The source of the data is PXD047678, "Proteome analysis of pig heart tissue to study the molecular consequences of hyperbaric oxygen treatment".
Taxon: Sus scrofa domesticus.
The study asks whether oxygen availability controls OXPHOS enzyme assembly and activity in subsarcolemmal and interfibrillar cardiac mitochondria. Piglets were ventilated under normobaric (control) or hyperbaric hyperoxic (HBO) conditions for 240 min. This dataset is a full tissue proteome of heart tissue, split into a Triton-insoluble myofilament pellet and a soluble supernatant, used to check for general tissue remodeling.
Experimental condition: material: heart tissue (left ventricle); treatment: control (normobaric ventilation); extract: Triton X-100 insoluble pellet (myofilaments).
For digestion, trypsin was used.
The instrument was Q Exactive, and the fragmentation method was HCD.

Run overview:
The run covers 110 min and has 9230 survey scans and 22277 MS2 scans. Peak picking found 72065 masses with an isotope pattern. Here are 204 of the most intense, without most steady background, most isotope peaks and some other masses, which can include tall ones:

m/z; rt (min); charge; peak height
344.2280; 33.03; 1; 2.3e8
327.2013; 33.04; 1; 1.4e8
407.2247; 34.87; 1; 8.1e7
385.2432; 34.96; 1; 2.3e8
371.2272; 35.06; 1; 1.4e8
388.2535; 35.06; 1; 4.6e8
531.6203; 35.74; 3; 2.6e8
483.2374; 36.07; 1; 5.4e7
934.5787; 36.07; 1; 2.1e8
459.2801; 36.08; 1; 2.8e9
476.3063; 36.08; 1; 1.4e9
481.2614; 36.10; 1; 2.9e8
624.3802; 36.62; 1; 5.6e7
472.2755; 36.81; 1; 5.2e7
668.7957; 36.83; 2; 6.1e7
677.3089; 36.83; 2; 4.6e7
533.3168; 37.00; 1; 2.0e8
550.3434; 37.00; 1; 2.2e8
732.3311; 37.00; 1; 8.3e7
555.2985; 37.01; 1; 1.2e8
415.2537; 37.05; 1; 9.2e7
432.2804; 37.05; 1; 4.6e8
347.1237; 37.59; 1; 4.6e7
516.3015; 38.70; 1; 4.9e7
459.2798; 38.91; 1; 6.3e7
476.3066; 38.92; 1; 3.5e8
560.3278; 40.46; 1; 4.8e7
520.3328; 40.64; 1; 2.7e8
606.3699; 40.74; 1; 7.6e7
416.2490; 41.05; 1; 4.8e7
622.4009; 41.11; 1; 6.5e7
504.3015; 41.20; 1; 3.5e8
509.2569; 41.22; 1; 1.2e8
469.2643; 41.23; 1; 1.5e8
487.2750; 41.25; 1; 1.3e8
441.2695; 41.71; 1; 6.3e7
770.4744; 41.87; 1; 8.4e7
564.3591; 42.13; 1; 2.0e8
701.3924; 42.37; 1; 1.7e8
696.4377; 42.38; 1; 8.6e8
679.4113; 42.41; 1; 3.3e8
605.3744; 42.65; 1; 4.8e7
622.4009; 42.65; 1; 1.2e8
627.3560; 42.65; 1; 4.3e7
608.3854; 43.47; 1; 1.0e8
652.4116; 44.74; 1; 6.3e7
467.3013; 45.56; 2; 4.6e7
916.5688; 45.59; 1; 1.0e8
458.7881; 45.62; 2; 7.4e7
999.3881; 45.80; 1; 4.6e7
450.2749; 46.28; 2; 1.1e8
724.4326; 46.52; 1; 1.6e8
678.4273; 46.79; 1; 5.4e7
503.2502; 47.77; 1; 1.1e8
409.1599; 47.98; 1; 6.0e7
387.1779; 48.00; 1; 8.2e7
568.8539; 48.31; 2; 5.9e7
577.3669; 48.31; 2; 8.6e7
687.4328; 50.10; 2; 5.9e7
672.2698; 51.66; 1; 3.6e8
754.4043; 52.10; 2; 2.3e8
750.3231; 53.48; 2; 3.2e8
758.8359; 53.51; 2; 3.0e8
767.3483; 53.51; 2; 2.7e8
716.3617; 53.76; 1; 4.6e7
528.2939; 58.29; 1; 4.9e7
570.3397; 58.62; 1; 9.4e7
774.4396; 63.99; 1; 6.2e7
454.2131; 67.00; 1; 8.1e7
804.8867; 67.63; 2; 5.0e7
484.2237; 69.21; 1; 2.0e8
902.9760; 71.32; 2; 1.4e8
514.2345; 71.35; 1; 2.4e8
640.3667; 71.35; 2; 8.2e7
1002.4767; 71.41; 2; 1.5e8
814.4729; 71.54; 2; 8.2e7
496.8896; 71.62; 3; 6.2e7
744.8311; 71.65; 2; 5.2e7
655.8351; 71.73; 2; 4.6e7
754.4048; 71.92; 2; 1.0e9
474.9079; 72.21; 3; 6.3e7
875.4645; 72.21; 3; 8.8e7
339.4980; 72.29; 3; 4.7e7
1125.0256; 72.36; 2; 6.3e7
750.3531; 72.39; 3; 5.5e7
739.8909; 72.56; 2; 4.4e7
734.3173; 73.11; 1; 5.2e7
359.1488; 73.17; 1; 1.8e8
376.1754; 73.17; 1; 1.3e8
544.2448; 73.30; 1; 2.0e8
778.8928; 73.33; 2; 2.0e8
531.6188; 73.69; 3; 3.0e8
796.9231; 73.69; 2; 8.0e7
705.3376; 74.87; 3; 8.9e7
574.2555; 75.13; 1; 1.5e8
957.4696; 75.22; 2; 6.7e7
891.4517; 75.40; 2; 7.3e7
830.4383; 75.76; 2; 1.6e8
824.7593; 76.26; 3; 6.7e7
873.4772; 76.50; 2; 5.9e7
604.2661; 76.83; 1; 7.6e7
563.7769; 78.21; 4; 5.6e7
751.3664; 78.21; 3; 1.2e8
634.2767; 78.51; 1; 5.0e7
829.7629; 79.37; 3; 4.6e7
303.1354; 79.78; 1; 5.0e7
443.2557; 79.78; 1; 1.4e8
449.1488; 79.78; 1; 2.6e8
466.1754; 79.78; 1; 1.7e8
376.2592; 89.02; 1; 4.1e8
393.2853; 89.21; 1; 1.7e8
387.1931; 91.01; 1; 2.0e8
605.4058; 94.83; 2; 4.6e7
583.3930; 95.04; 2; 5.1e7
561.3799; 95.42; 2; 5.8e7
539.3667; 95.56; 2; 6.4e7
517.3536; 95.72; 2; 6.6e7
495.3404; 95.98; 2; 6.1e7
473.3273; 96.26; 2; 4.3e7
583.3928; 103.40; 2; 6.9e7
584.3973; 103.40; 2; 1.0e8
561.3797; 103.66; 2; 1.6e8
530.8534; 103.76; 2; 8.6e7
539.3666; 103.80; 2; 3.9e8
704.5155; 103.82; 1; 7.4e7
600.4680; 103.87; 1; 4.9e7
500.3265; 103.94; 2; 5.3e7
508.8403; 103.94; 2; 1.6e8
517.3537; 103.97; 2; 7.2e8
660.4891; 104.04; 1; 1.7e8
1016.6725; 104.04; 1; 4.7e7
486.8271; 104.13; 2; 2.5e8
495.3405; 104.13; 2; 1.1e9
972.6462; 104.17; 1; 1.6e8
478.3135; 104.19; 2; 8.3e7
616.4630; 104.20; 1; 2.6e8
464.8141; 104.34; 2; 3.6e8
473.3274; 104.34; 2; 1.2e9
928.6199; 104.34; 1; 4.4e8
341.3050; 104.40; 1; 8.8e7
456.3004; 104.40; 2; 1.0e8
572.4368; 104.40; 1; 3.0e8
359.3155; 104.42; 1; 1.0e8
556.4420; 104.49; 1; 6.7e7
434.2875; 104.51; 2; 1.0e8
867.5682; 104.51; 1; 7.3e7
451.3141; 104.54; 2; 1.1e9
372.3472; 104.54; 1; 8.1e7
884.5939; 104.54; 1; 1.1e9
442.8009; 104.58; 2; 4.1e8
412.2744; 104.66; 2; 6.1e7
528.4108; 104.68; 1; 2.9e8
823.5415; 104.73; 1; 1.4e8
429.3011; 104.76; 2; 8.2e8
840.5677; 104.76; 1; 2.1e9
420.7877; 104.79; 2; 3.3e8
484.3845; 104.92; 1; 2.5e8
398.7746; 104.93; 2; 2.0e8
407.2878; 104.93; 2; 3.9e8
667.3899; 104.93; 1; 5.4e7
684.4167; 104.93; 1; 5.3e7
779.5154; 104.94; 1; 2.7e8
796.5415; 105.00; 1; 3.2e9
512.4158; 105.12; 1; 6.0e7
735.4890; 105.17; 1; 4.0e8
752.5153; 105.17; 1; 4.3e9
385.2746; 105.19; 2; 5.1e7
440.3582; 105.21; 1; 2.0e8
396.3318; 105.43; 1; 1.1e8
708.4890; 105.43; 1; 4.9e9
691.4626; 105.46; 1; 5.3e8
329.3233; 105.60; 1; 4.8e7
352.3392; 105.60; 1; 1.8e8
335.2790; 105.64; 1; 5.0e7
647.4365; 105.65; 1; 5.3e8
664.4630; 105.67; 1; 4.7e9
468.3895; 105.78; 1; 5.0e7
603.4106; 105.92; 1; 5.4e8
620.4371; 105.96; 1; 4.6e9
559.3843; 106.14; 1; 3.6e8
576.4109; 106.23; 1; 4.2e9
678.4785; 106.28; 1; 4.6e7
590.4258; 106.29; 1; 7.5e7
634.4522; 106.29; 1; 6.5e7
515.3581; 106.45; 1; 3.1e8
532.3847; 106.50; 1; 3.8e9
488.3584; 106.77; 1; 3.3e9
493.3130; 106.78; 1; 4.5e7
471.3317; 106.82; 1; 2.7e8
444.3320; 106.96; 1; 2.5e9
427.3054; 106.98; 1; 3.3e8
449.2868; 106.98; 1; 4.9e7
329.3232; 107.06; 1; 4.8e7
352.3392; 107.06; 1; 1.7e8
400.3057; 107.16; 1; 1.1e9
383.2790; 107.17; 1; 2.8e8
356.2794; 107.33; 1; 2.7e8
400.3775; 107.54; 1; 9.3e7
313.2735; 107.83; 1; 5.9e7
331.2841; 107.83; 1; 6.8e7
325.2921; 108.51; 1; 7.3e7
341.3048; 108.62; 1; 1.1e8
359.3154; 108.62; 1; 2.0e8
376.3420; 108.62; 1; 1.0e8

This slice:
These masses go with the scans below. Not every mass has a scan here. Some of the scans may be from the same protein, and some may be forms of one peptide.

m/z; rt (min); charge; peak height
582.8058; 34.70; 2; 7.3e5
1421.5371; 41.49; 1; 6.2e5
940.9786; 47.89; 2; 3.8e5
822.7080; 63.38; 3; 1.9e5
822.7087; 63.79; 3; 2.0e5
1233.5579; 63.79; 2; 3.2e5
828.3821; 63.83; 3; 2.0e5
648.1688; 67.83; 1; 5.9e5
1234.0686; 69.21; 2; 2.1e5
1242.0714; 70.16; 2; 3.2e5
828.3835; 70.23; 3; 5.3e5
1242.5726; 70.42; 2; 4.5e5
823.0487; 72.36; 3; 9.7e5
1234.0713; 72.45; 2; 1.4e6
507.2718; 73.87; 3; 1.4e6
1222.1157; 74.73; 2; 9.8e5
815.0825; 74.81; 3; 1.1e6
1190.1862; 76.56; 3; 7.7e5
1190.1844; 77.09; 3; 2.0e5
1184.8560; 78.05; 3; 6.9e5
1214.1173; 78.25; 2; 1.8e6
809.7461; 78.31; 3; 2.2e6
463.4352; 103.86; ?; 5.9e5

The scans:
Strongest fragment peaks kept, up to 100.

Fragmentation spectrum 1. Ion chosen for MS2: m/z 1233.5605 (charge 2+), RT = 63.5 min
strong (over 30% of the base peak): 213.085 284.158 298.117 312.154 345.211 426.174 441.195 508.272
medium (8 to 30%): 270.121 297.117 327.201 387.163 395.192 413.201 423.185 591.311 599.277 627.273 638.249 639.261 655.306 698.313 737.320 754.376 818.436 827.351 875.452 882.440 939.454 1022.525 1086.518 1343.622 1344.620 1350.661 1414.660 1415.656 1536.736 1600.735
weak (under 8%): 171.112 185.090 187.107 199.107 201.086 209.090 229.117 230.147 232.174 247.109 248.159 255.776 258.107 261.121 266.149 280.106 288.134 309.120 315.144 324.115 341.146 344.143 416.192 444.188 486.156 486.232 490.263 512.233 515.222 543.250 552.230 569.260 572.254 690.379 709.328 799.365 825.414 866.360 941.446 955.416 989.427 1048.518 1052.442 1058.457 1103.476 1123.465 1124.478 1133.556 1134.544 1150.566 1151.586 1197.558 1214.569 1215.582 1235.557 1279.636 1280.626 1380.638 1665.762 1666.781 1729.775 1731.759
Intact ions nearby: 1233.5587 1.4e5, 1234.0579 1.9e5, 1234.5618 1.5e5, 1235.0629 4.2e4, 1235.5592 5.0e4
Likeliest peptide: [Gln->pyro-Glu]-QWQPDVEWAEQFGGAVM[Oxidation]YPTK
Conf.: 99%
Runners-up: n/a
From: NADH dehydrogenase [ubiquinone] iron-sulfur protein 2, mitochondrial (A0A480XQH6)
Ions assigned:
171.112 int. AV
185.090 int. PD-CO
199.107 int. PT
201.086 int. AE
213.085 int. PD
229.117 int. VE
230.147 y2-H2O
247.109 int. VM[Oxidation]
248.159 y2
258.107 int. EQ
261.121 int. YP
270.121 a2
280.106 b2-H2O
298.117 b2
312.154 int. PDV
315.144 int. WQ
327.201 y3-H2O
341.146 int. QPD
344.143 int. DVE
345.211 y3
387.163 int. EWA
426.174 b3
441.195 int. PDVE
486.232 int. VEWA
490.263 y4-H2O
508.272 y4
515.222 int. WAEQ
591.311 y5-CH4SO
599.277 y11-NH3++
627.273 int. PDVEW
638.249 b5
655.306 y5
690.379 y6-CH4SO
698.313 int. PDVEWA
709.328 a6
737.320 b6
754.376 y6
818.436 y8-CH4SO
825.414 y7
866.360 b7
875.452 y9-CH4SO
882.440 y8
939.454 y9
1022.525 y10-CH4SO
1052.442 b8
1086.518 y10
1123.465 b9
1124.478 b9 M+1
1197.558 y11-NH3
1214.569 y11
1215.582 y11 M+1
1343.622 y12
1344.620 y12 M+1
1350.661 y13-CH4SO
1414.660 y13
1415.656 y13 M+1
1536.736 y14-CH4SO
1600.735 y14
1729.775 y15

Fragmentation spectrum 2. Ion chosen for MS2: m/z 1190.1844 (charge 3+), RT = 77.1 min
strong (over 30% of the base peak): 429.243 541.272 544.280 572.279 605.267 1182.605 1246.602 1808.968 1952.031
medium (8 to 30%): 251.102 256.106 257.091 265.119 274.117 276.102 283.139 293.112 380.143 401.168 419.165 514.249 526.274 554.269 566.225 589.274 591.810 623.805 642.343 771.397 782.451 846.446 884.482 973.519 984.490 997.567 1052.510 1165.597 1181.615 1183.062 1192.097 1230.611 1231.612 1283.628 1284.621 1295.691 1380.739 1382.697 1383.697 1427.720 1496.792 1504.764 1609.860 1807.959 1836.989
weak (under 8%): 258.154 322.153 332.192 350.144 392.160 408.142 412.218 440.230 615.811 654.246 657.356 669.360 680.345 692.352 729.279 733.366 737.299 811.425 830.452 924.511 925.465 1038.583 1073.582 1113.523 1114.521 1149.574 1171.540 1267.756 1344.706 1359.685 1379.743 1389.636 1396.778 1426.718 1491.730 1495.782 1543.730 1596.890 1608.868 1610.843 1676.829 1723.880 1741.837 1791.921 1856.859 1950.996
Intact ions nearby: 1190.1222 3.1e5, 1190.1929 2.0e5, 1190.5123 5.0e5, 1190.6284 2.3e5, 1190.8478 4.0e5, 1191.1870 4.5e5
Likeliest peptide: WSYEYTDYEDLTFDSYMIPTSDLKPGEM[Oxidation]R
Conf.: 80%
Runners-up: WSYEYTDYEDLTFDSYMIPTSDLKP[Oxidation]GEMR (10%)
The doubt is over which residue is modified.
From: Cytochrome c oxidase subunit 2 (MT-CO2, P50667)
Ions assigned under the best match:
256.106 b2-H2O
258.154 y2-CH4SO
274.117 b2
322.153 y2
419.165 b3-H2O
541.272 y5-CH4SO
566.225 b4
591.810 y11-CH4SO++
605.267 y5
623.805 y11++
669.360 y6-CH4SO
680.345 y12++
729.279 b5
733.366 y6
782.451 y7-CH4SO
846.446 y7
1182.605 y11-CH4SO
1246.602 y11
1295.691 y12-CH4SO
1359.685 y12
1676.829 y15-CH4SO

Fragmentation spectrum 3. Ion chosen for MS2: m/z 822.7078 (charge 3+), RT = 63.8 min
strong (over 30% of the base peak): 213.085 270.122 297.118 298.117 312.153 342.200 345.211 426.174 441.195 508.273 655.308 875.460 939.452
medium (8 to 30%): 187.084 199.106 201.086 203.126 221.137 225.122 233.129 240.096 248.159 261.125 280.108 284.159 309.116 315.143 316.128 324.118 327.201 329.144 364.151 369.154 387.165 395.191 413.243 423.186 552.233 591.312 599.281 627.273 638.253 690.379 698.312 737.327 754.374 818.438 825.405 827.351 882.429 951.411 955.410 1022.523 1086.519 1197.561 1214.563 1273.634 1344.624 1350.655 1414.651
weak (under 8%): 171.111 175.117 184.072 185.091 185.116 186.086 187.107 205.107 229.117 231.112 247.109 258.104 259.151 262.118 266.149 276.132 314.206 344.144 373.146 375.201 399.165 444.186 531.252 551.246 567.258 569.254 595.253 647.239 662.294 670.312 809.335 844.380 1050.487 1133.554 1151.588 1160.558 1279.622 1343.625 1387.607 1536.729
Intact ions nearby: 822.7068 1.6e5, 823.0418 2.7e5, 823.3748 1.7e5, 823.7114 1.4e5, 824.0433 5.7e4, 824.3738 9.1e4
Same neutral mass as scan 1, in a different charge state and at about the same time. Recurring here: scan 1's y5, y6, y7, y8, y9, y10, y12 and y13.
Likeliest peptide: [Gln->pyro-Glu]-QWQPDVEWAEQFGGAVM[Oxidation]YPTK
Conf.: 99%
Runners-up: n/a
From: NADH dehydrogenase [ubiquinone] iron-sulfur protein 2, mitochondrial (A0A480XQH6)
Ions assigned:
186.086 int. GGA
248.159 y2
262.118 int. FGG
270.122 a2
280.108 b2-H2O
298.117 b2
312.153 int. PDV
327.201 y3-H2O
329.144 int. AEQ
344.144 int. DVE
345.211 y3
369.154 int. EWA-H2O
387.165 int. EWA
426.174 b3
441.195 int. PDVE
508.273 y4
591.312 y5-CH4SO
599.281 y11-NH3++
627.273 int. PDVEW
638.253 b5
655.308 y5
690.379 y6-CH4SO
698.312 int. PDVEWA
737.327 b6
754.374 y6
818.438 y8-CH4SO
825.405 y7
875.460 y9-CH4SO
882.429 y8
939.452 y9
1022.523 y10-CH4SO
1086.519 y10
1197.561 y11-NH3
1279.622 y12-CH4SO
1343.625 y12
1344.624 y12 M+1
1350.655 y13-CH4SO
1414.651 y13
1536.729 y14-CH4SO

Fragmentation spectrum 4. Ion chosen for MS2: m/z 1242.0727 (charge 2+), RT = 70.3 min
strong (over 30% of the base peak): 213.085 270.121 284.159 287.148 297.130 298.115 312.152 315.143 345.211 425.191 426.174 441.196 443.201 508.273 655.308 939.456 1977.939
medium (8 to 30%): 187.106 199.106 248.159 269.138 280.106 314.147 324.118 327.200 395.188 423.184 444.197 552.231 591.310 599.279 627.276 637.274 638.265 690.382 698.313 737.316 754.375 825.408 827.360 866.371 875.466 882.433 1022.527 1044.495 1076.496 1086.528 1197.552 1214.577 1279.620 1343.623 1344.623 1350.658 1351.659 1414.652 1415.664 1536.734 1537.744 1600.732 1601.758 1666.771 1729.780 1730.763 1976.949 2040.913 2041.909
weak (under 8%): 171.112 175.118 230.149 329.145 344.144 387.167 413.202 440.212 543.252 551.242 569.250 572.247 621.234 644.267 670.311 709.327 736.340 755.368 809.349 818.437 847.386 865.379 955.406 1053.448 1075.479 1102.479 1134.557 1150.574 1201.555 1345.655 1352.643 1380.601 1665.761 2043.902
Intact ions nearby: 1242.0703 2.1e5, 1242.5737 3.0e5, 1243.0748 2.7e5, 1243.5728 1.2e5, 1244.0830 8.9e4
Relative to scan 1, the neutral mass is about 17.02 Da heavier. Shared peaks include that scan's y7, y8, y9, y10, y11, y12, y13 and y14. Moved by the same mass: that scan's b2 to 315.143, b3 to 443.201.
Likeliest peptide: QWQPDVEWAEQFGGAVM[Oxidation]YPTK
Conf.: 99%
Runners-up: n/a
From: NADH dehydrogenase [ubiquinone] iron-sulfur protein 2, mitochondrial (A0A480XQH6)
Ions assigned:
171.112 int. AV
199.106 int. PT
213.085 int. PD
230.149 y2-H2O
248.159 y2
287.148 a2
297.130 b2-H2O
298.115 b2-NH3
312.152 int. PDV
315.143 b2
327.200 y3-H2O
329.145 int. AEQ
344.144 int. DVE
345.211 y3
387.167 int. EWA
425.191 b3-H2O
426.174 b3-NH3
440.212 int. QPDV
441.196 int. PDVE
443.201 b3
508.273 y4
591.310 y5-CH4SO
599.279 y11-NH3++
627.276 int. PDVEW
637.274 b5-H2O
655.308 y5
690.382 y6-CH4SO
698.313 int. PDVEWA
736.340 b6-H2O
737.316 b6-NH3
754.375 y6
818.437 y8-CH4SO
825.408 y7
865.379 b7-H2O
866.371 b7-NH3
882.433 y8
939.456 y9
1022.527 y10-CH4SO
1086.528 y10
1150.574 y11-CH4SO
1197.552 y11-NH3
1214.577 y11
1279.620 y12-CH4SO
1343.623 y12
1344.623 y12 M+1
1350.658 y13-CH4SO
1351.659 y13-CH4SO M+1
1414.652 y13
1415.664 y13 M+1
1536.734 y14-CH4SO
1537.744 y14-CH4SO M+1
1600.732 y14
2040.913 y18
2041.909 y18 M+1

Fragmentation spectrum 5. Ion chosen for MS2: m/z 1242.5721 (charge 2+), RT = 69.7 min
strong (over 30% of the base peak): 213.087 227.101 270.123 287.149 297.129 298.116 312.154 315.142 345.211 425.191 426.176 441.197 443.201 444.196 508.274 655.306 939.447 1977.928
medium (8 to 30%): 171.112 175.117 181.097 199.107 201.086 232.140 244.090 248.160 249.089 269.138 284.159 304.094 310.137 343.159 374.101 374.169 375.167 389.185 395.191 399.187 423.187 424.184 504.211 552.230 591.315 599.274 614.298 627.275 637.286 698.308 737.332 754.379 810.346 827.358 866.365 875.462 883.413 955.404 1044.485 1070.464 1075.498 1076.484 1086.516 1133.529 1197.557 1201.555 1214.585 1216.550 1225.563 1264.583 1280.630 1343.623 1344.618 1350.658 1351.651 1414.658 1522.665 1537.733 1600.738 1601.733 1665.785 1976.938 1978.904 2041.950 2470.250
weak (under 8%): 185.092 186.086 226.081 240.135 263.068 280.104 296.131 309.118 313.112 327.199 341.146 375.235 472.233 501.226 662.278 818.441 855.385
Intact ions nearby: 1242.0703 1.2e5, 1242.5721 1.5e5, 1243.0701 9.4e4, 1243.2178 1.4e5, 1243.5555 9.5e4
Likeliest peptide: QWQPDVEWAEQFGGAVM[Oxidation]YPTK with an M+1 precursor
Conf.: 99%
Runners-up: n/a
From: NADH dehydrogenase [ubiquinone] iron-sulfur protein 2, mitochondrial (A0A480XQH6)
Ions assigned:
171.112 int. AV
181.097 int. PT-H2O
185.092 int. PD-CO
186.086 int. GGA
199.107 int. PT
201.086 int. AE
213.087 int. PD
248.160 y2
287.149 a2
297.129 b2-H2O
298.116 b2-NH3
312.154 int. PDV
315.142 b2
327.199 y3-H2O
341.146 int. QPD
345.211 y3
375.167 int. GAVM[Oxidation]
425.191 b3-H2O
426.176 b3-NH3
441.197 int. PDVE
443.201 b3
508.274 y4
599.274 y11-NH3++
627.275 int. PDVEW
637.286 y5-H2O
655.306 y5
698.308 int. PDVEWA
737.332 b6-NH3
754.379 y6
818.441 y8-CH4SO
866.365 b7-NH3
875.462 y9-CH4SO
939.447 y9
1076.484 y19-NH3++
1086.516 y10
1197.557 y11-NH3
1214.585 y11
1343.623 y12
1344.618 y12 M+1
1350.658 y13-CH4SO
1351.651 y13-CH4SO M+1
1414.658 y13
1600.738 y14
1601.733 y14 M+1
1665.785 y15-CH4SO
1976.938 y18-CH4SO
1977.928 y18-CH4SO M+1

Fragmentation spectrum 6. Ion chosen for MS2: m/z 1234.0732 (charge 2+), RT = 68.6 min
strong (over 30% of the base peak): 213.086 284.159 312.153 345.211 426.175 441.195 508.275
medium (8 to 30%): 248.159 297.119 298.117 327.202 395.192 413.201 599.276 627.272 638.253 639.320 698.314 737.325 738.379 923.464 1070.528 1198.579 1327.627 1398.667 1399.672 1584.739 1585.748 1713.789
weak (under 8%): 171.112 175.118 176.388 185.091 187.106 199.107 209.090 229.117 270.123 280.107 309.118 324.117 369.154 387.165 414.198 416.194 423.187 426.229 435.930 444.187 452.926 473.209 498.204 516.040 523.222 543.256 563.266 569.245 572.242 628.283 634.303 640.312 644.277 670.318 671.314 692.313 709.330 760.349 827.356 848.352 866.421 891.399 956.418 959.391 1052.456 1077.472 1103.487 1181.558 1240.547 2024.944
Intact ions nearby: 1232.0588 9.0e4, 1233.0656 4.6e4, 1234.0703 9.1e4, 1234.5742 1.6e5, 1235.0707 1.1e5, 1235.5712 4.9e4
Compared with scan 4, the neutral mass is about 16.00 Da lighter. Recurring here: scan 4's y2, y3 and y4. Shifted by that mass: scan 4's y5 to 639.320, y6 to 738.379, y9 to 923.464, y10 to 1070.528, y11 to 1198.579.
Likeliest peptide: QWQPDVEWAEQFGGAVMYPTK
Conf.: 99%
Runners-up: n/a
From: NADH dehydrogenase [ubiquinone] iron-sulfur protein 2, mitochondrial (A0A480XQH6)
Ions assigned:
171.112 int. AV
185.091 int. PD-CO
199.107 int. PT
213.086 int. PD
229.117 int. VE
248.159 y2
298.117 b2-NH3
312.153 int. PDV
327.202 y3-H2O
345.211 y3
369.154 int. EWA-H2O
387.165 int. EWA
426.175 b3-NH3
441.195 int. PDVE
508.275 y4
523.222 b4-NH3
627.272 int. PDVEW
638.253 b5-NH3
639.320 y5
698.314 int. PDVEWA
737.325 b6-NH3
738.379 y6
923.464 y9
1052.456 b8-NH3
1070.528 y10
1181.558 y11-NH3
1198.579 y11
1327.627 y12
1398.667 y13
1399.672 y13 M+1
1584.739 y14
1585.748 y14 M+1
1713.789 y15
2024.944 y18

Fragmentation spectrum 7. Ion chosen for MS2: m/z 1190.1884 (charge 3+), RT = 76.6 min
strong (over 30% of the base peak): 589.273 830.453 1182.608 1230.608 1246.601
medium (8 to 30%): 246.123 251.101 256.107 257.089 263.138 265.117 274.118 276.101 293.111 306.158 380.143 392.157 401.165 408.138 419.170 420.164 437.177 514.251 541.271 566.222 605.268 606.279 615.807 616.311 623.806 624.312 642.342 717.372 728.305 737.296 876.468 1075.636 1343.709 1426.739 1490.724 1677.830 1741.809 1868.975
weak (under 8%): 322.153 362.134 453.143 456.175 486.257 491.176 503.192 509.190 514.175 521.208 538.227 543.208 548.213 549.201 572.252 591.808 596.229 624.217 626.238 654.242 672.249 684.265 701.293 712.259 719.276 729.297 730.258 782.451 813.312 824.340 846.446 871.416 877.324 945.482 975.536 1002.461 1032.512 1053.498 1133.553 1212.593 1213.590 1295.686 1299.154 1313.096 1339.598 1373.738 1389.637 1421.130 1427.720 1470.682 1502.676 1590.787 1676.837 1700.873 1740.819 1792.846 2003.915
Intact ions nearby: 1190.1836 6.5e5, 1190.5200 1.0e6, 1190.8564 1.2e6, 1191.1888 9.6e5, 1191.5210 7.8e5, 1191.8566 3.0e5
Likeliest peptide: WSYEYTDYEDLTFDSYM[Oxidation]IPTSDLKPGEMR
Conf.: 99%
Runners-up: n/a
From: Cytochrome c oxidase subunit 2 (MT-CO2, P50667)
Ions assigned:
246.123 a2
256.107 b2-H2O
274.118 b2
306.158 y2
362.134 int. SYE-H2O
380.143 int. SYE
401.165 int. PTSD
408.138 int. DYE
419.170 b3-H2O
437.177 b3
456.175 int. YEY
514.251 int. PTSDL
538.227 a4
543.208 int. SYEY
548.213 b4-H2O
566.222 b4
572.252 y5-NH3
589.273 y5
615.807 y11++
616.311 y11++ M+1
642.342 int. PTSDLK
717.372 y6
830.453 y7
945.482 y8
1032.512 y9
1133.553 y10
1212.593 y11-H2O
1213.590 y11-NH3
1230.608 y11
1343.709 y12
1490.724 y13
1740.819 y15
1741.809 y15 M+1

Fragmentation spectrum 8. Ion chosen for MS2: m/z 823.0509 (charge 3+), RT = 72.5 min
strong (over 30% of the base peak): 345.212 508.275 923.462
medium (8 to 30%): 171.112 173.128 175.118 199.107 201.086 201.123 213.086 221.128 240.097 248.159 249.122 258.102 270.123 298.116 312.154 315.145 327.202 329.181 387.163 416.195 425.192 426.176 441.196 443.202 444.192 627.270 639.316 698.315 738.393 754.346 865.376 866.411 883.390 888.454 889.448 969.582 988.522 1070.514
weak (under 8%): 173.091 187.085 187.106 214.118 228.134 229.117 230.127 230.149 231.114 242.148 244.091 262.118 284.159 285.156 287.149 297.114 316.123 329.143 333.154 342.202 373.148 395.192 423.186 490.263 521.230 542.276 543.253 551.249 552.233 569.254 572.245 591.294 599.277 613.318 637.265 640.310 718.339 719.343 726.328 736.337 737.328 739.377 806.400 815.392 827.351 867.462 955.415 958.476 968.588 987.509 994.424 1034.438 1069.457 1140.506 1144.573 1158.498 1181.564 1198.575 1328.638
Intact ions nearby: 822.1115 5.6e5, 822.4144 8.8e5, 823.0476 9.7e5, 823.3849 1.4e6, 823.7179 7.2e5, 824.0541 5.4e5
Same neutral mass as scan 6, in a different charge state, but 4 min later. Shared peaks include scan 6's y2, y3, y4, y5, y6, y9, y10 and y11.
Likeliest peptide: QWQPDVEWAEQFGGAVMYPTK
Conf.: 99%
Runners-up: n/a
From: NADH dehydrogenase [ubiquinone] iron-sulfur protein 2, mitochondrial (A0A480XQH6)
Ions assigned:
171.112 int. AV
173.091 int. AE-CO
199.107 int. PT
201.086 int. AE
201.123 int. VE-CO
213.086 int. PD
228.134 int. GAV
229.117 int. VE
230.149 y2-H2O
231.114 int. VM
248.159 y2
262.118 int. FGG
285.156 int. GGAV
287.149 a2
298.116 b2-NH3
312.154 int. PDV
315.145 b2
327.202 y3-H2O
329.143 int. AEQ
333.154 int. QFG
345.212 y3
387.163 int. EWA
425.192 b3-H2O
426.176 b3-NH3
441.196 int. PDVE
443.202 b3
490.263 y4-H2O
508.275 y4
591.294 y11-NH3++
627.270 int. PDVEW
637.265 b5-H2O
639.316 y5
698.315 int. PDVEWA
718.339 y19+++
736.337 b6-H2O
737.328 b6-NH3
738.393 y6
754.346 b6
865.376 b7-H2O
883.390 b7
923.462 y9
1069.457 b8
1070.514 y10
1140.506 b9
1181.564 y11-NH3
1198.575 y11

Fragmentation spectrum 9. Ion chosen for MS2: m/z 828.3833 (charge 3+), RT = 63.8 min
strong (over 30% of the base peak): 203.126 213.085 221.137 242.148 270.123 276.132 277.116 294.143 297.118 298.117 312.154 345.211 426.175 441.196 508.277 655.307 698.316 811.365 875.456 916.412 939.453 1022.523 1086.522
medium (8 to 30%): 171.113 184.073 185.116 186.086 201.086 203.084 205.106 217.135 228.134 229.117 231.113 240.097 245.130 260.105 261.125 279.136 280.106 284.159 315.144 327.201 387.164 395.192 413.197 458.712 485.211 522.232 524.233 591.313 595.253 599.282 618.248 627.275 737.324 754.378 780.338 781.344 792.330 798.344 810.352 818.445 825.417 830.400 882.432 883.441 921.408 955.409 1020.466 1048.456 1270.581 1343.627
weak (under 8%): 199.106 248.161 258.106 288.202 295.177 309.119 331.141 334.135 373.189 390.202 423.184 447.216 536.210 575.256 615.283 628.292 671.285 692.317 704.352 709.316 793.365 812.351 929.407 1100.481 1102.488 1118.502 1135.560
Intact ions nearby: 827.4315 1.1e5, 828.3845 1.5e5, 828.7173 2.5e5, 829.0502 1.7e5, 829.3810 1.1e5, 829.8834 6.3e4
Same neutral mass as scan 4, in a different charge state, but 6 min earlier. The peaks in common include that scan's y4, y5, y6, y7, y8, y9, y10 and y12.
Likeliest peptide: QWQPDVEWAEQFGGAVM[Oxidation]YPTK
Conf.: 98%
Runners-up: n/a
From: NADH dehydrogenase [ubiquinone] iron-sulfur protein 2, mitochondrial (A0A480XQH6)
Ions assigned:
186.086 int. GGA
228.134 int. GAV
248.161 y2
298.117 b2-NH3
312.154 int. PDV
315.144 b2
327.201 y3-H2O
345.211 y3
387.164 int. EWA
426.175 b3-NH3
441.196 int. PDVE
508.277 y4
591.313 y5-CH4SO
599.282 y11-NH3++
627.275 int. PDVEW
655.307 y5
698.316 int. PDVEWA
737.324 b6-NH3
754.378 y6
825.417 y7
875.456 y9-CH4SO
882.432 y8
883.441 y8 M+1
939.453 y9
1022.523 y10-CH4SO
1086.522 y10
1343.627 y12

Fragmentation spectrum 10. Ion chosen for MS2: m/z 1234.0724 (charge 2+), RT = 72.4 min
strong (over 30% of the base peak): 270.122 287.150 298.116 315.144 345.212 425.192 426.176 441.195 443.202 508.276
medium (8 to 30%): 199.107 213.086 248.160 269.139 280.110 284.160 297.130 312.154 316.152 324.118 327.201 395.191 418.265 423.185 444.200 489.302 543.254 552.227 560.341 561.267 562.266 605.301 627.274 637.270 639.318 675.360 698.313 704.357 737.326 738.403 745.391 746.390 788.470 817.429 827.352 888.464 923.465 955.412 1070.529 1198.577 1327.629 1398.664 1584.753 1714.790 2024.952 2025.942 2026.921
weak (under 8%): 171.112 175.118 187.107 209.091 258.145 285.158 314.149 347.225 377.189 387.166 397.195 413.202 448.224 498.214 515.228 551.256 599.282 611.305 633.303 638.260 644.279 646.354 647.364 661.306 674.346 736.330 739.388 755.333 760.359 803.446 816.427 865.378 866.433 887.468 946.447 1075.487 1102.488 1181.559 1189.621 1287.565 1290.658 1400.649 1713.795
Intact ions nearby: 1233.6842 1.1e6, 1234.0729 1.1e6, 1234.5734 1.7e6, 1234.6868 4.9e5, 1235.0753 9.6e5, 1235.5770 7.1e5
The same neutral mass as scan 8, at another charge and at about the same time. Recurring here: that scan's b3, y2, y3, y4, y5, y9, y10 and y11.
Likeliest peptide: QWQPDVEWAEQFGGAVMYPTK
Conf.: 99%
Runners-up: n/a
From: NADH dehydrogenase [ubiquinone] iron-sulfur protein 2, mitochondrial (A0A480XQH6)
Ions assigned:
171.112 int. AV
199.107 int. PT
213.086 int. PD
248.160 y2
287.150 a2
297.130 b2-H2O
298.116 b2-NH3
312.154 int. PDV
315.144 b2
327.201 y3-H2O
345.212 y3
387.166 int. EWA
425.192 b3-H2O
426.176 b3-NH3
441.195 int. PDVE
443.202 b3
508.276 y4
627.274 int. PDVEW
637.270 b5-H2O
638.260 b5-NH3
639.318 y5
698.313 int. PDVEWA
736.330 b6-H2O
737.326 b6-NH3
865.378 b7-H2O
866.433 y8
923.465 y9
1070.529 y10
1181.559 y11-NH3
1198.577 y11
1327.629 y12
1398.664 y13
1584.753 y14
1713.795 y15
1714.790 y15 M+1
2024.952 y18
2025.942 y18 M+1

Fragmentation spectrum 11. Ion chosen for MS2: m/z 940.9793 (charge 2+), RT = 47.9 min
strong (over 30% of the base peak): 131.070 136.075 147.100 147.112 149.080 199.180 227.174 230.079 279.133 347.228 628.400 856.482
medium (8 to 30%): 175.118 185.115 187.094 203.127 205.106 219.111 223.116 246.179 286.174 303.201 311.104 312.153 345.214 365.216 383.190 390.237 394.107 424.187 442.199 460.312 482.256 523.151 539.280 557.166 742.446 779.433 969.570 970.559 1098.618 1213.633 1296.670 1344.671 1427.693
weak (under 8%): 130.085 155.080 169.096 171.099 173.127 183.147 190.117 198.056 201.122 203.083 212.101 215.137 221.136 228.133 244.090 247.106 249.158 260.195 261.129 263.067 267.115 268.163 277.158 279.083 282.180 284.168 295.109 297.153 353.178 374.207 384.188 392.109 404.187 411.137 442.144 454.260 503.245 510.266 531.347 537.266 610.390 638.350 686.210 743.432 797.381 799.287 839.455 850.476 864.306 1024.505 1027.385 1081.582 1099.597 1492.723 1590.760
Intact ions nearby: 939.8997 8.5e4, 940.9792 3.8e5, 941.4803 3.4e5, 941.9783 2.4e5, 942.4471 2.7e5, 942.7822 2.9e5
Likeliest peptide: ILYM[Oxidation]MDEINNPALTVK
Conf.: 98%
Runners-up: n/a
From: Cytochrome c oxidase subunit 2 (MT-CO2, P50667)
Ions assigned:
130.085 y1-NH3
136.075 imm(Y)
147.112 y1
199.180 a2
227.174 b2
246.179 y2
268.163 int. ALT-H2O
282.180 int. PAL
286.174 int. ALT
347.228 y3
390.237 b3
394.107 int. M[Oxidation]MD
424.187 int. LYM[Oxidation]
442.144 int. YM[Oxidation]M
460.312 y4
523.151 int. M[Oxidation]MDE
531.347 y5
537.266 b4
610.390 y6-H2O
628.400 y6
742.446 y7
839.455 y8-NH3
856.482 y8
969.570 y9
1081.582 y10-NH3
1098.618 y10
1213.633 y11
1344.671 y12

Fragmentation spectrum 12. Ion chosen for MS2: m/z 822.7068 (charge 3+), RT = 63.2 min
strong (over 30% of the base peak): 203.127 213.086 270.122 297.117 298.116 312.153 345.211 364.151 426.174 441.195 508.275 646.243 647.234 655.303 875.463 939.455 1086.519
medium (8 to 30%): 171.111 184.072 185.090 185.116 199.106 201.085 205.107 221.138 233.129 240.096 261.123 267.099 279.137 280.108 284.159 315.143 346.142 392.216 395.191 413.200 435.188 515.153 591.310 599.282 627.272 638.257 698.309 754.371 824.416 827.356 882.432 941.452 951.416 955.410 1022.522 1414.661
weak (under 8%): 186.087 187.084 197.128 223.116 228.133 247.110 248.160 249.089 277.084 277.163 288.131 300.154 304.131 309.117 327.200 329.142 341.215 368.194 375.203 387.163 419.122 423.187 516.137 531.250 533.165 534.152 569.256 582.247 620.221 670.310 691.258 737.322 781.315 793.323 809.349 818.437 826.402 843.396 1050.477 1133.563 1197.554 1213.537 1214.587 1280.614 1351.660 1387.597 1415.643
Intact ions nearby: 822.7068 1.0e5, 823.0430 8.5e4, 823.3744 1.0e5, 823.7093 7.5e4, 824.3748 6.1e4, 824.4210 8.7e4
Same precursor as scan 3. The peaks in common include scan 3's y3, y4, y5, y6, y8, y9, y10 and y13.
Likeliest peptide: [Gln->pyro-Glu]-QWQPDVEWAEQFGGAVM[Oxidation]YPTK
Conf.: 99%
Runners-up: n/a
From: NADH dehydrogenase [ubiquinone] iron-sulfur protein 2, mitochondrial (A0A480XQH6)
Ions assigned:
186.087 int. GGA
228.133 int. GAV
248.160 y2
270.122 a2
280.108 b2-H2O
298.116 b2
312.153 int. PDV
327.200 y3-H2O
329.142 int. AEQ
345.211 y3
387.163 int. EWA
426.174 b3
441.195 int. PDVE
508.275 y4
591.310 y5-CH4SO
599.282 y11-NH3++
627.272 int. PDVEW
638.257 b5
655.303 y5
698.309 int. PDVEWA
737.322 b6
754.371 y6
818.437 y8-CH4SO
875.463 y9-CH4SO
882.432 y8
939.455 y9
1022.522 y10-CH4SO
1086.519 y10
1197.554 y11-NH3
1214.587 y11
1414.661 y13

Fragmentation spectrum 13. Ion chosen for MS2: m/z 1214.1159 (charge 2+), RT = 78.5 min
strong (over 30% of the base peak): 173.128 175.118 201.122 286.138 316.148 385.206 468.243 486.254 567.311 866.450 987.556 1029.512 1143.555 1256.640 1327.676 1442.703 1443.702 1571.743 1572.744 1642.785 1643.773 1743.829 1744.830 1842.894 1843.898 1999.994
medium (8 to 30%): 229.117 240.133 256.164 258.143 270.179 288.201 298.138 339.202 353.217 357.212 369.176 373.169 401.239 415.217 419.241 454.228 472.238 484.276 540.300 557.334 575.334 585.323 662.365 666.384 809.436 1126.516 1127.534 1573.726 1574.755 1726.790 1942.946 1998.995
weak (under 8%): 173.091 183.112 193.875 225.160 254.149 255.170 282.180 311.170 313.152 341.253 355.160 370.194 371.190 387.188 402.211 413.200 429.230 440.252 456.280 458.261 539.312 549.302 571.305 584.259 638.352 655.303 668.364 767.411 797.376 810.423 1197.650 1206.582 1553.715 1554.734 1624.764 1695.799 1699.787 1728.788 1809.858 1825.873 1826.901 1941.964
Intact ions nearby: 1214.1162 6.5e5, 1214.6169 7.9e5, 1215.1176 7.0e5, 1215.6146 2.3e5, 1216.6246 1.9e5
Likeliest peptide: TVDIGVVTAEDALNYGFSGVMLR
Conf.: 99%
Runners-up: n/a
From: NADH dehydrogenase [ubiquinone] iron-sulfur protein 2, mitochondrial (A0A480XQH6)
Ions assigned:
173.091 int. TA
173.128 a2
175.118 y1
183.112 b2-H2O
201.122 b2
229.117 int. DI
256.164 int. GVV
270.179 int. IGV
286.138 int. DIG
288.201 y2
298.138 b3-H2O
316.148 b3
357.212 int. GVVT
385.206 int. VDIG
401.239 a4
402.211 y3-NH3
419.241 y3
429.230 b4
458.261 a5
468.243 b5-H2O
486.254 b5
567.311 b6-H2O
575.334 y5
585.323 b6
662.365 y6
666.384 b7-H2O
809.436 y7
866.450 y8
1029.512 y9
1143.555 y10
1256.640 y11
1327.676 y12
1442.703 y13
1443.702 y13 M+1
1571.743 y14
1572.744 y14 M+1
1624.764 y15-H2O
1642.785 y15
1726.790 y16-NH3
1743.829 y16
1744.830 y16 M+1
1825.873 y17-NH3
1842.894 y17
1843.898 y17 M+1
1941.964 y18
1998.995 y19
1999.994 y19 M+1

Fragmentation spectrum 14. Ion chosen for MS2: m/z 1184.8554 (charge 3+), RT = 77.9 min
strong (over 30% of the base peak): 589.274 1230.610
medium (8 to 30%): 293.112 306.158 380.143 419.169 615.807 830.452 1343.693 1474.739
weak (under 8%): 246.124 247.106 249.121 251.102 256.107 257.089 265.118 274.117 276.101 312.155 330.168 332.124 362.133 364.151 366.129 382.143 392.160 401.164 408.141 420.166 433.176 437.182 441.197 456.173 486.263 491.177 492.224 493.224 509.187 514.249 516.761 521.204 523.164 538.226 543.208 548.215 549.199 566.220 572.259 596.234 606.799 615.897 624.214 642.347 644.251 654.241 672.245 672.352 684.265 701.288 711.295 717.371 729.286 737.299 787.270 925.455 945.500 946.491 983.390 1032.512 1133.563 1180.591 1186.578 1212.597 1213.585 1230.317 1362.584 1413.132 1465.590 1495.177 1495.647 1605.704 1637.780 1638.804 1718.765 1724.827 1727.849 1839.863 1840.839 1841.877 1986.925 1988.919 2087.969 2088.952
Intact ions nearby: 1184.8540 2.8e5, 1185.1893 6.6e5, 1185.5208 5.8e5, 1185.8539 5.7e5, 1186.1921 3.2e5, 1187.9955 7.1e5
Relative to scan 7, the neutral mass is about 16.00 Da lighter. Recurring here: scan 7's y5, y6, y7, y9, y10, y11, y11++ and y12. Moved by the same mass: scan 7's y13 to 1474.739, y15 to 1724.827.
Likeliest peptide: WSYEYTDYEDLTFDSYMIPTSDLKPGEMR
Conf.: 99%
Runners-up: n/a
From: Cytochrome c oxidase subunit 2 (MT-CO2, P50667)
Ions assigned:
246.124 a2
247.106 int. YT-H2O
249.121 int. TF
251.102 int. SY
256.107 b2-H2O
265.118 int. YT
274.117 b2
293.112 int. YE
306.158 y2
312.155 int. DLT-H2O
330.168 int. DLT
362.133 int. SYE-H2O
364.151 int. TFD
366.129 int. DSY
380.143 int. SYE
382.143 int. SYM
401.164 int. PTSD
408.141 int. DYE
419.169 b3-H2O
437.182 b3
456.173 int. YEY
492.224 y4
509.187 int. EYTD
514.249 int. PTSDL
516.761 y9++
523.164 int. DYED
538.226 a4
543.208 int. SYEY
548.215 b4-H2O
566.220 b4
589.274 y5
606.799 y11-H2O++
615.807 y11++
642.347 int. PTSDLK
672.352 y12++
701.288 a5
717.371 y6
729.286 b5
830.452 y7
1032.512 y9
1133.563 y10
1212.597 y11-H2O
1213.585 y11-NH3
1230.610 y11
1343.693 y12
1465.590 b11
1474.739 y13
1637.780 y14
1724.827 y15
1839.863 y16
1986.925 y17
2087.969 y18

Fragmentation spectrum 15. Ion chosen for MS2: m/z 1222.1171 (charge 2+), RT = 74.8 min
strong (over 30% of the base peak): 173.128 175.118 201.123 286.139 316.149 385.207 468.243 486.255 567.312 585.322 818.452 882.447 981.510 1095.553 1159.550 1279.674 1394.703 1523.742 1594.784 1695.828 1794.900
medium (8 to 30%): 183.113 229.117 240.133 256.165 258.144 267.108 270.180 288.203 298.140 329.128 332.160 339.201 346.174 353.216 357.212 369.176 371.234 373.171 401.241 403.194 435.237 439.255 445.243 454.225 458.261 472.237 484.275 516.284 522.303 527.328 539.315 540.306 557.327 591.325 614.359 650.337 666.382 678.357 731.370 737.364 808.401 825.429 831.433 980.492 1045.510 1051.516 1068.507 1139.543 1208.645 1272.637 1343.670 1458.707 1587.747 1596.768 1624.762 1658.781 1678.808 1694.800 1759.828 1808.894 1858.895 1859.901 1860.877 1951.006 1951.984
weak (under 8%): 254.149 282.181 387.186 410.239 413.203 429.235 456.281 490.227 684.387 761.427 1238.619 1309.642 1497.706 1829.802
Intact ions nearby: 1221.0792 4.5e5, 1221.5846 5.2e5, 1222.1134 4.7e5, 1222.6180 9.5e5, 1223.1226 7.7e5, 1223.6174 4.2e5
Against scan 13, the neutral mass is about 16.00 Da heavier. Shared peaks include that scan's b2, b3, b4, b5, b6, y1 and y2. Moved by the same mass: that scan's y3 to 435.237, y5 to 591.325, y6 to 678.357, y7 to 825.429, y8 to 882.447.
Likeliest peptide: TVDIGVVTAEDALNYGFSGVM[Oxidation]LR
Conf.: 99%
Runners-up: n/a
From: NADH dehydrogenase [ubiquinone] iron-sulfur protein 2, mitochondrial (A0A480XQH6)
Ions assigned:
173.128 a2
175.118 y1
183.113 b2-H2O
201.123 b2
256.165 int. GVV
270.180 int. IGV
286.139 int. DIG
288.203 y2
298.140 b3-H2O
316.149 b3
357.212 int. GVVT
385.207 int. VDIG
401.241 a4
429.235 b4
435.237 y3
458.261 a5
468.243 b5-H2O
486.255 b5
527.328 y5-CH4SO
557.327 a6
567.312 b6-H2O
585.322 b6
591.325 y5
614.359 y6-CH4SO
666.382 b7-H2O
678.357 y6
684.387 b7
761.427 y7-CH4SO
808.401 y7-NH3
818.452 y8-CH4SO
825.429 y7
882.447 y8
981.510 y9-CH4SO
1045.510 y9
1095.553 y10-CH4SO
1159.550 y10
1208.645 y11-CH4SO
1272.637 y11
1279.674 y12-CH4SO
1343.670 y12
1394.703 y13-CH4SO
1458.707 y13
1523.742 y14-CH4SO
1587.747 y14
1594.784 y15-CH4SO
1658.781 y15
1695.828 y16-CH4SO
1759.828 y16
1794.900 y17-CH4SO
1858.895 y17
1859.901 y17 M+1

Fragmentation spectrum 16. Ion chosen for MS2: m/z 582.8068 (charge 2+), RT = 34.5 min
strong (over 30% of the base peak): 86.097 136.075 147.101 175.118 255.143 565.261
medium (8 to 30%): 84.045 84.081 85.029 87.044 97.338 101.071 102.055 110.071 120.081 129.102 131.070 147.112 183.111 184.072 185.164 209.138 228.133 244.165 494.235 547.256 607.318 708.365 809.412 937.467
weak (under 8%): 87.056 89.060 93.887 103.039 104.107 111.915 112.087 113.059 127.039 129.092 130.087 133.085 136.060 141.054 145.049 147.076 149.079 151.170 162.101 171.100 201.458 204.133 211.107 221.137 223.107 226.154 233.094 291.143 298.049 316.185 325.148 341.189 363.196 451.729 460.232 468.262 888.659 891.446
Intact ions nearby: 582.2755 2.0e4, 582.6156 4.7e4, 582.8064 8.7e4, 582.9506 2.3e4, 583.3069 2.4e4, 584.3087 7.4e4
Likeliest peptide: LNQTTLMSTR
Conf.: 99%
Runners-up: n/a
From: Cytochrome c oxidase subunit 2 (MT-CO2, P50667)
Ions assigned:
84.045 imm(Q-NH3)
86.097 imm(L/I)
87.056 imm(N)
101.071 imm(Q)
112.087 imm(R-NH3)
175.118 y1
211.107 b2-NH3
228.133 b2
316.185 int. TTL
363.196 y3
460.232 y8-H2O++
494.235 y4
607.318 y5
708.365 y6
809.412 y7
937.467 y8

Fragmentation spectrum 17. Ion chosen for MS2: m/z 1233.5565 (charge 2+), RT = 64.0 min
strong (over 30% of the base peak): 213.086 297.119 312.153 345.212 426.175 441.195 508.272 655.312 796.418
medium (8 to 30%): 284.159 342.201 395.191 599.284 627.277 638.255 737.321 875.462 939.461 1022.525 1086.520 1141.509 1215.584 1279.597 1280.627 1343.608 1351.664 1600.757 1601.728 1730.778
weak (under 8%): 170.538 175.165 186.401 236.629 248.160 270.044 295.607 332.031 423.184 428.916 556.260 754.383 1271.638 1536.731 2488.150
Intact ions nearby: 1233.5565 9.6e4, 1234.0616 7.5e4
Same neutral mass as scan 12, at another charge. The peaks in common include that scan's b6, y2, y3, y4, y5, y6, y9 and y10.
Likeliest peptide: [Gln->pyro-Glu]-QWQPDVEWAEQFGGAVM[Oxidation]YPTK
Conf.: 99%
Runners-up: n/a
From: NADH dehydrogenase [ubiquinone] iron-sulfur protein 2, mitochondrial (A0A480XQH6)
Ions assigned:
248.160 y2
312.153 int. PDV
345.212 y3
426.175 b3
441.195 int. PDVE
508.272 y4
599.284 y11-NH3++
627.277 int. PDVEW
638.255 b5
655.312 y5
737.321 b6
754.383 y6
875.462 y9-CH4SO
939.461 y9
1022.525 y10-CH4SO
1086.520 y10
1343.608 y12
1600.757 y14

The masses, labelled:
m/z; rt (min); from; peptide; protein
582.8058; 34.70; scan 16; LNQTTLMSTR; MT-CO2
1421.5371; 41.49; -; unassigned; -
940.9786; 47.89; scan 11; ILYM[Oxidation]MDEINNPALTVK; MT-CO2
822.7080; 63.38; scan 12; [Gln->pyro-Glu]-QWQPDVEWAEQFGGAVM[Oxidation]YPTK; NADH dehydrogenase [ubiquinone] iron-sulfur protein 2, mitochondrial (A0A480XQH6)
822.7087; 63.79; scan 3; [Gln->pyro-Glu]-QWQPDVEWAEQFGGAVM[Oxidation]YPTK; NADH dehydrogenase [ubiquinone] iron-sulfur protein 2, mitochondrial (A0A480XQH6)
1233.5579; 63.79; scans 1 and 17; [Gln->pyro-Glu]-QWQPDVEWAEQFGGAVM[Oxidation]YPTK; NADH dehydrogenase [ubiquinone] iron-sulfur protein 2, mitochondrial (A0A480XQH6)
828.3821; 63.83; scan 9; QWQPDVEWAEQFGGAVM[Oxidation]YPTK; NADH dehydrogenase [ubiquinone] iron-sulfur protein 2, mitochondrial (A0A480XQH6)
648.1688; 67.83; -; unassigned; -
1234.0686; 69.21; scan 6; QWQPDVEWAEQFGGAVMYPTK; NADH dehydrogenase [ubiquinone] iron-sulfur protein 2, mitochondrial (A0A480XQH6)
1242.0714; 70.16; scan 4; QWQPDVEWAEQFGGAVM[Oxidation]YPTK; NADH dehydrogenase [ubiquinone] iron-sulfur protein 2, mitochondrial (A0A480XQH6)
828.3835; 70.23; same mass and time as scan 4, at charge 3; QWQPDVEWAEQFGGAVM[Oxidation]YPTK; NADH dehydrogenase [ubiquinone] iron-sulfur protein 2, mitochondrial (A0A480XQH6)
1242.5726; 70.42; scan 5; QWQPDVEWAEQFGGAVM[Oxidation]YPTK with an M+1 precursor; NADH dehydrogenase [ubiquinone] iron-sulfur protein 2, mitochondrial (A0A480XQH6)
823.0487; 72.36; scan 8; QWQPDVEWAEQFGGAVMYPTK; NADH dehydrogenase [ubiquinone] iron-sulfur protein 2, mitochondrial (A0A480XQH6)
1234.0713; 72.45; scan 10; QWQPDVEWAEQFGGAVMYPTK; NADH dehydrogenase [ubiquinone] iron-sulfur protein 2, mitochondrial (A0A480XQH6)
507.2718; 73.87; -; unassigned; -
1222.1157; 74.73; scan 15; TVDIGVVTAEDALNYGFSGVM[Oxidation]LR; NADH dehydrogenase [ubiquinone] iron-sulfur protein 2, mitochondrial (A0A480XQH6)
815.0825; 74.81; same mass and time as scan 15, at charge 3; TVDIGVVTAEDALNYGFSGVM[Oxidation]LR; NADH dehydrogenase [ubiquinone] iron-sulfur protein 2, mitochondrial (A0A480XQH6)
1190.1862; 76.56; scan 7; WSYEYTDYEDLTFDSYM[Oxidation]IPTSDLKPGEMR; MT-CO2
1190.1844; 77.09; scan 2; WSYEYTDYEDLTFDSYMIPTSDLKPGEM[Oxidation]R (site uncertain); MT-CO2
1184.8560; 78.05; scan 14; WSYEYTDYEDLTFDSYMIPTSDLKPGEMR; MT-CO2
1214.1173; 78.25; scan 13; TVDIGVVTAEDALNYGFSGVMLR; NADH dehydrogenase [ubiquinone] iron-sulfur protein 2, mitochondrial (A0A480XQH6)
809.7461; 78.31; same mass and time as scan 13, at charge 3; TVDIGVVTAEDALNYGFSGVMLR; NADH dehydrogenase [ubiquinone] iron-sulfur protein 2, mitochondrial (A0A480XQH6)
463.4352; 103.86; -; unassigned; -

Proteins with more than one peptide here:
- Scans 1, 3, 4, 5, 6, 8, 9, 10, 12, 13, 15 and 17: 2 peptides of NADH dehydrogenase [ubiquinone] iron-sulfur protein 2, mitochondrial (A0A480XQH6). These scans cover residues 91-111 and 327-349 of its 518 residues.
- Scans 2, 7, 11, 14 and 16: 3 peptides of Cytochrome c oxidase subunit 2 (MT-CO2, P50667). These scans cover residues 83-98, 106-134 and 179-188 of its 228 residues.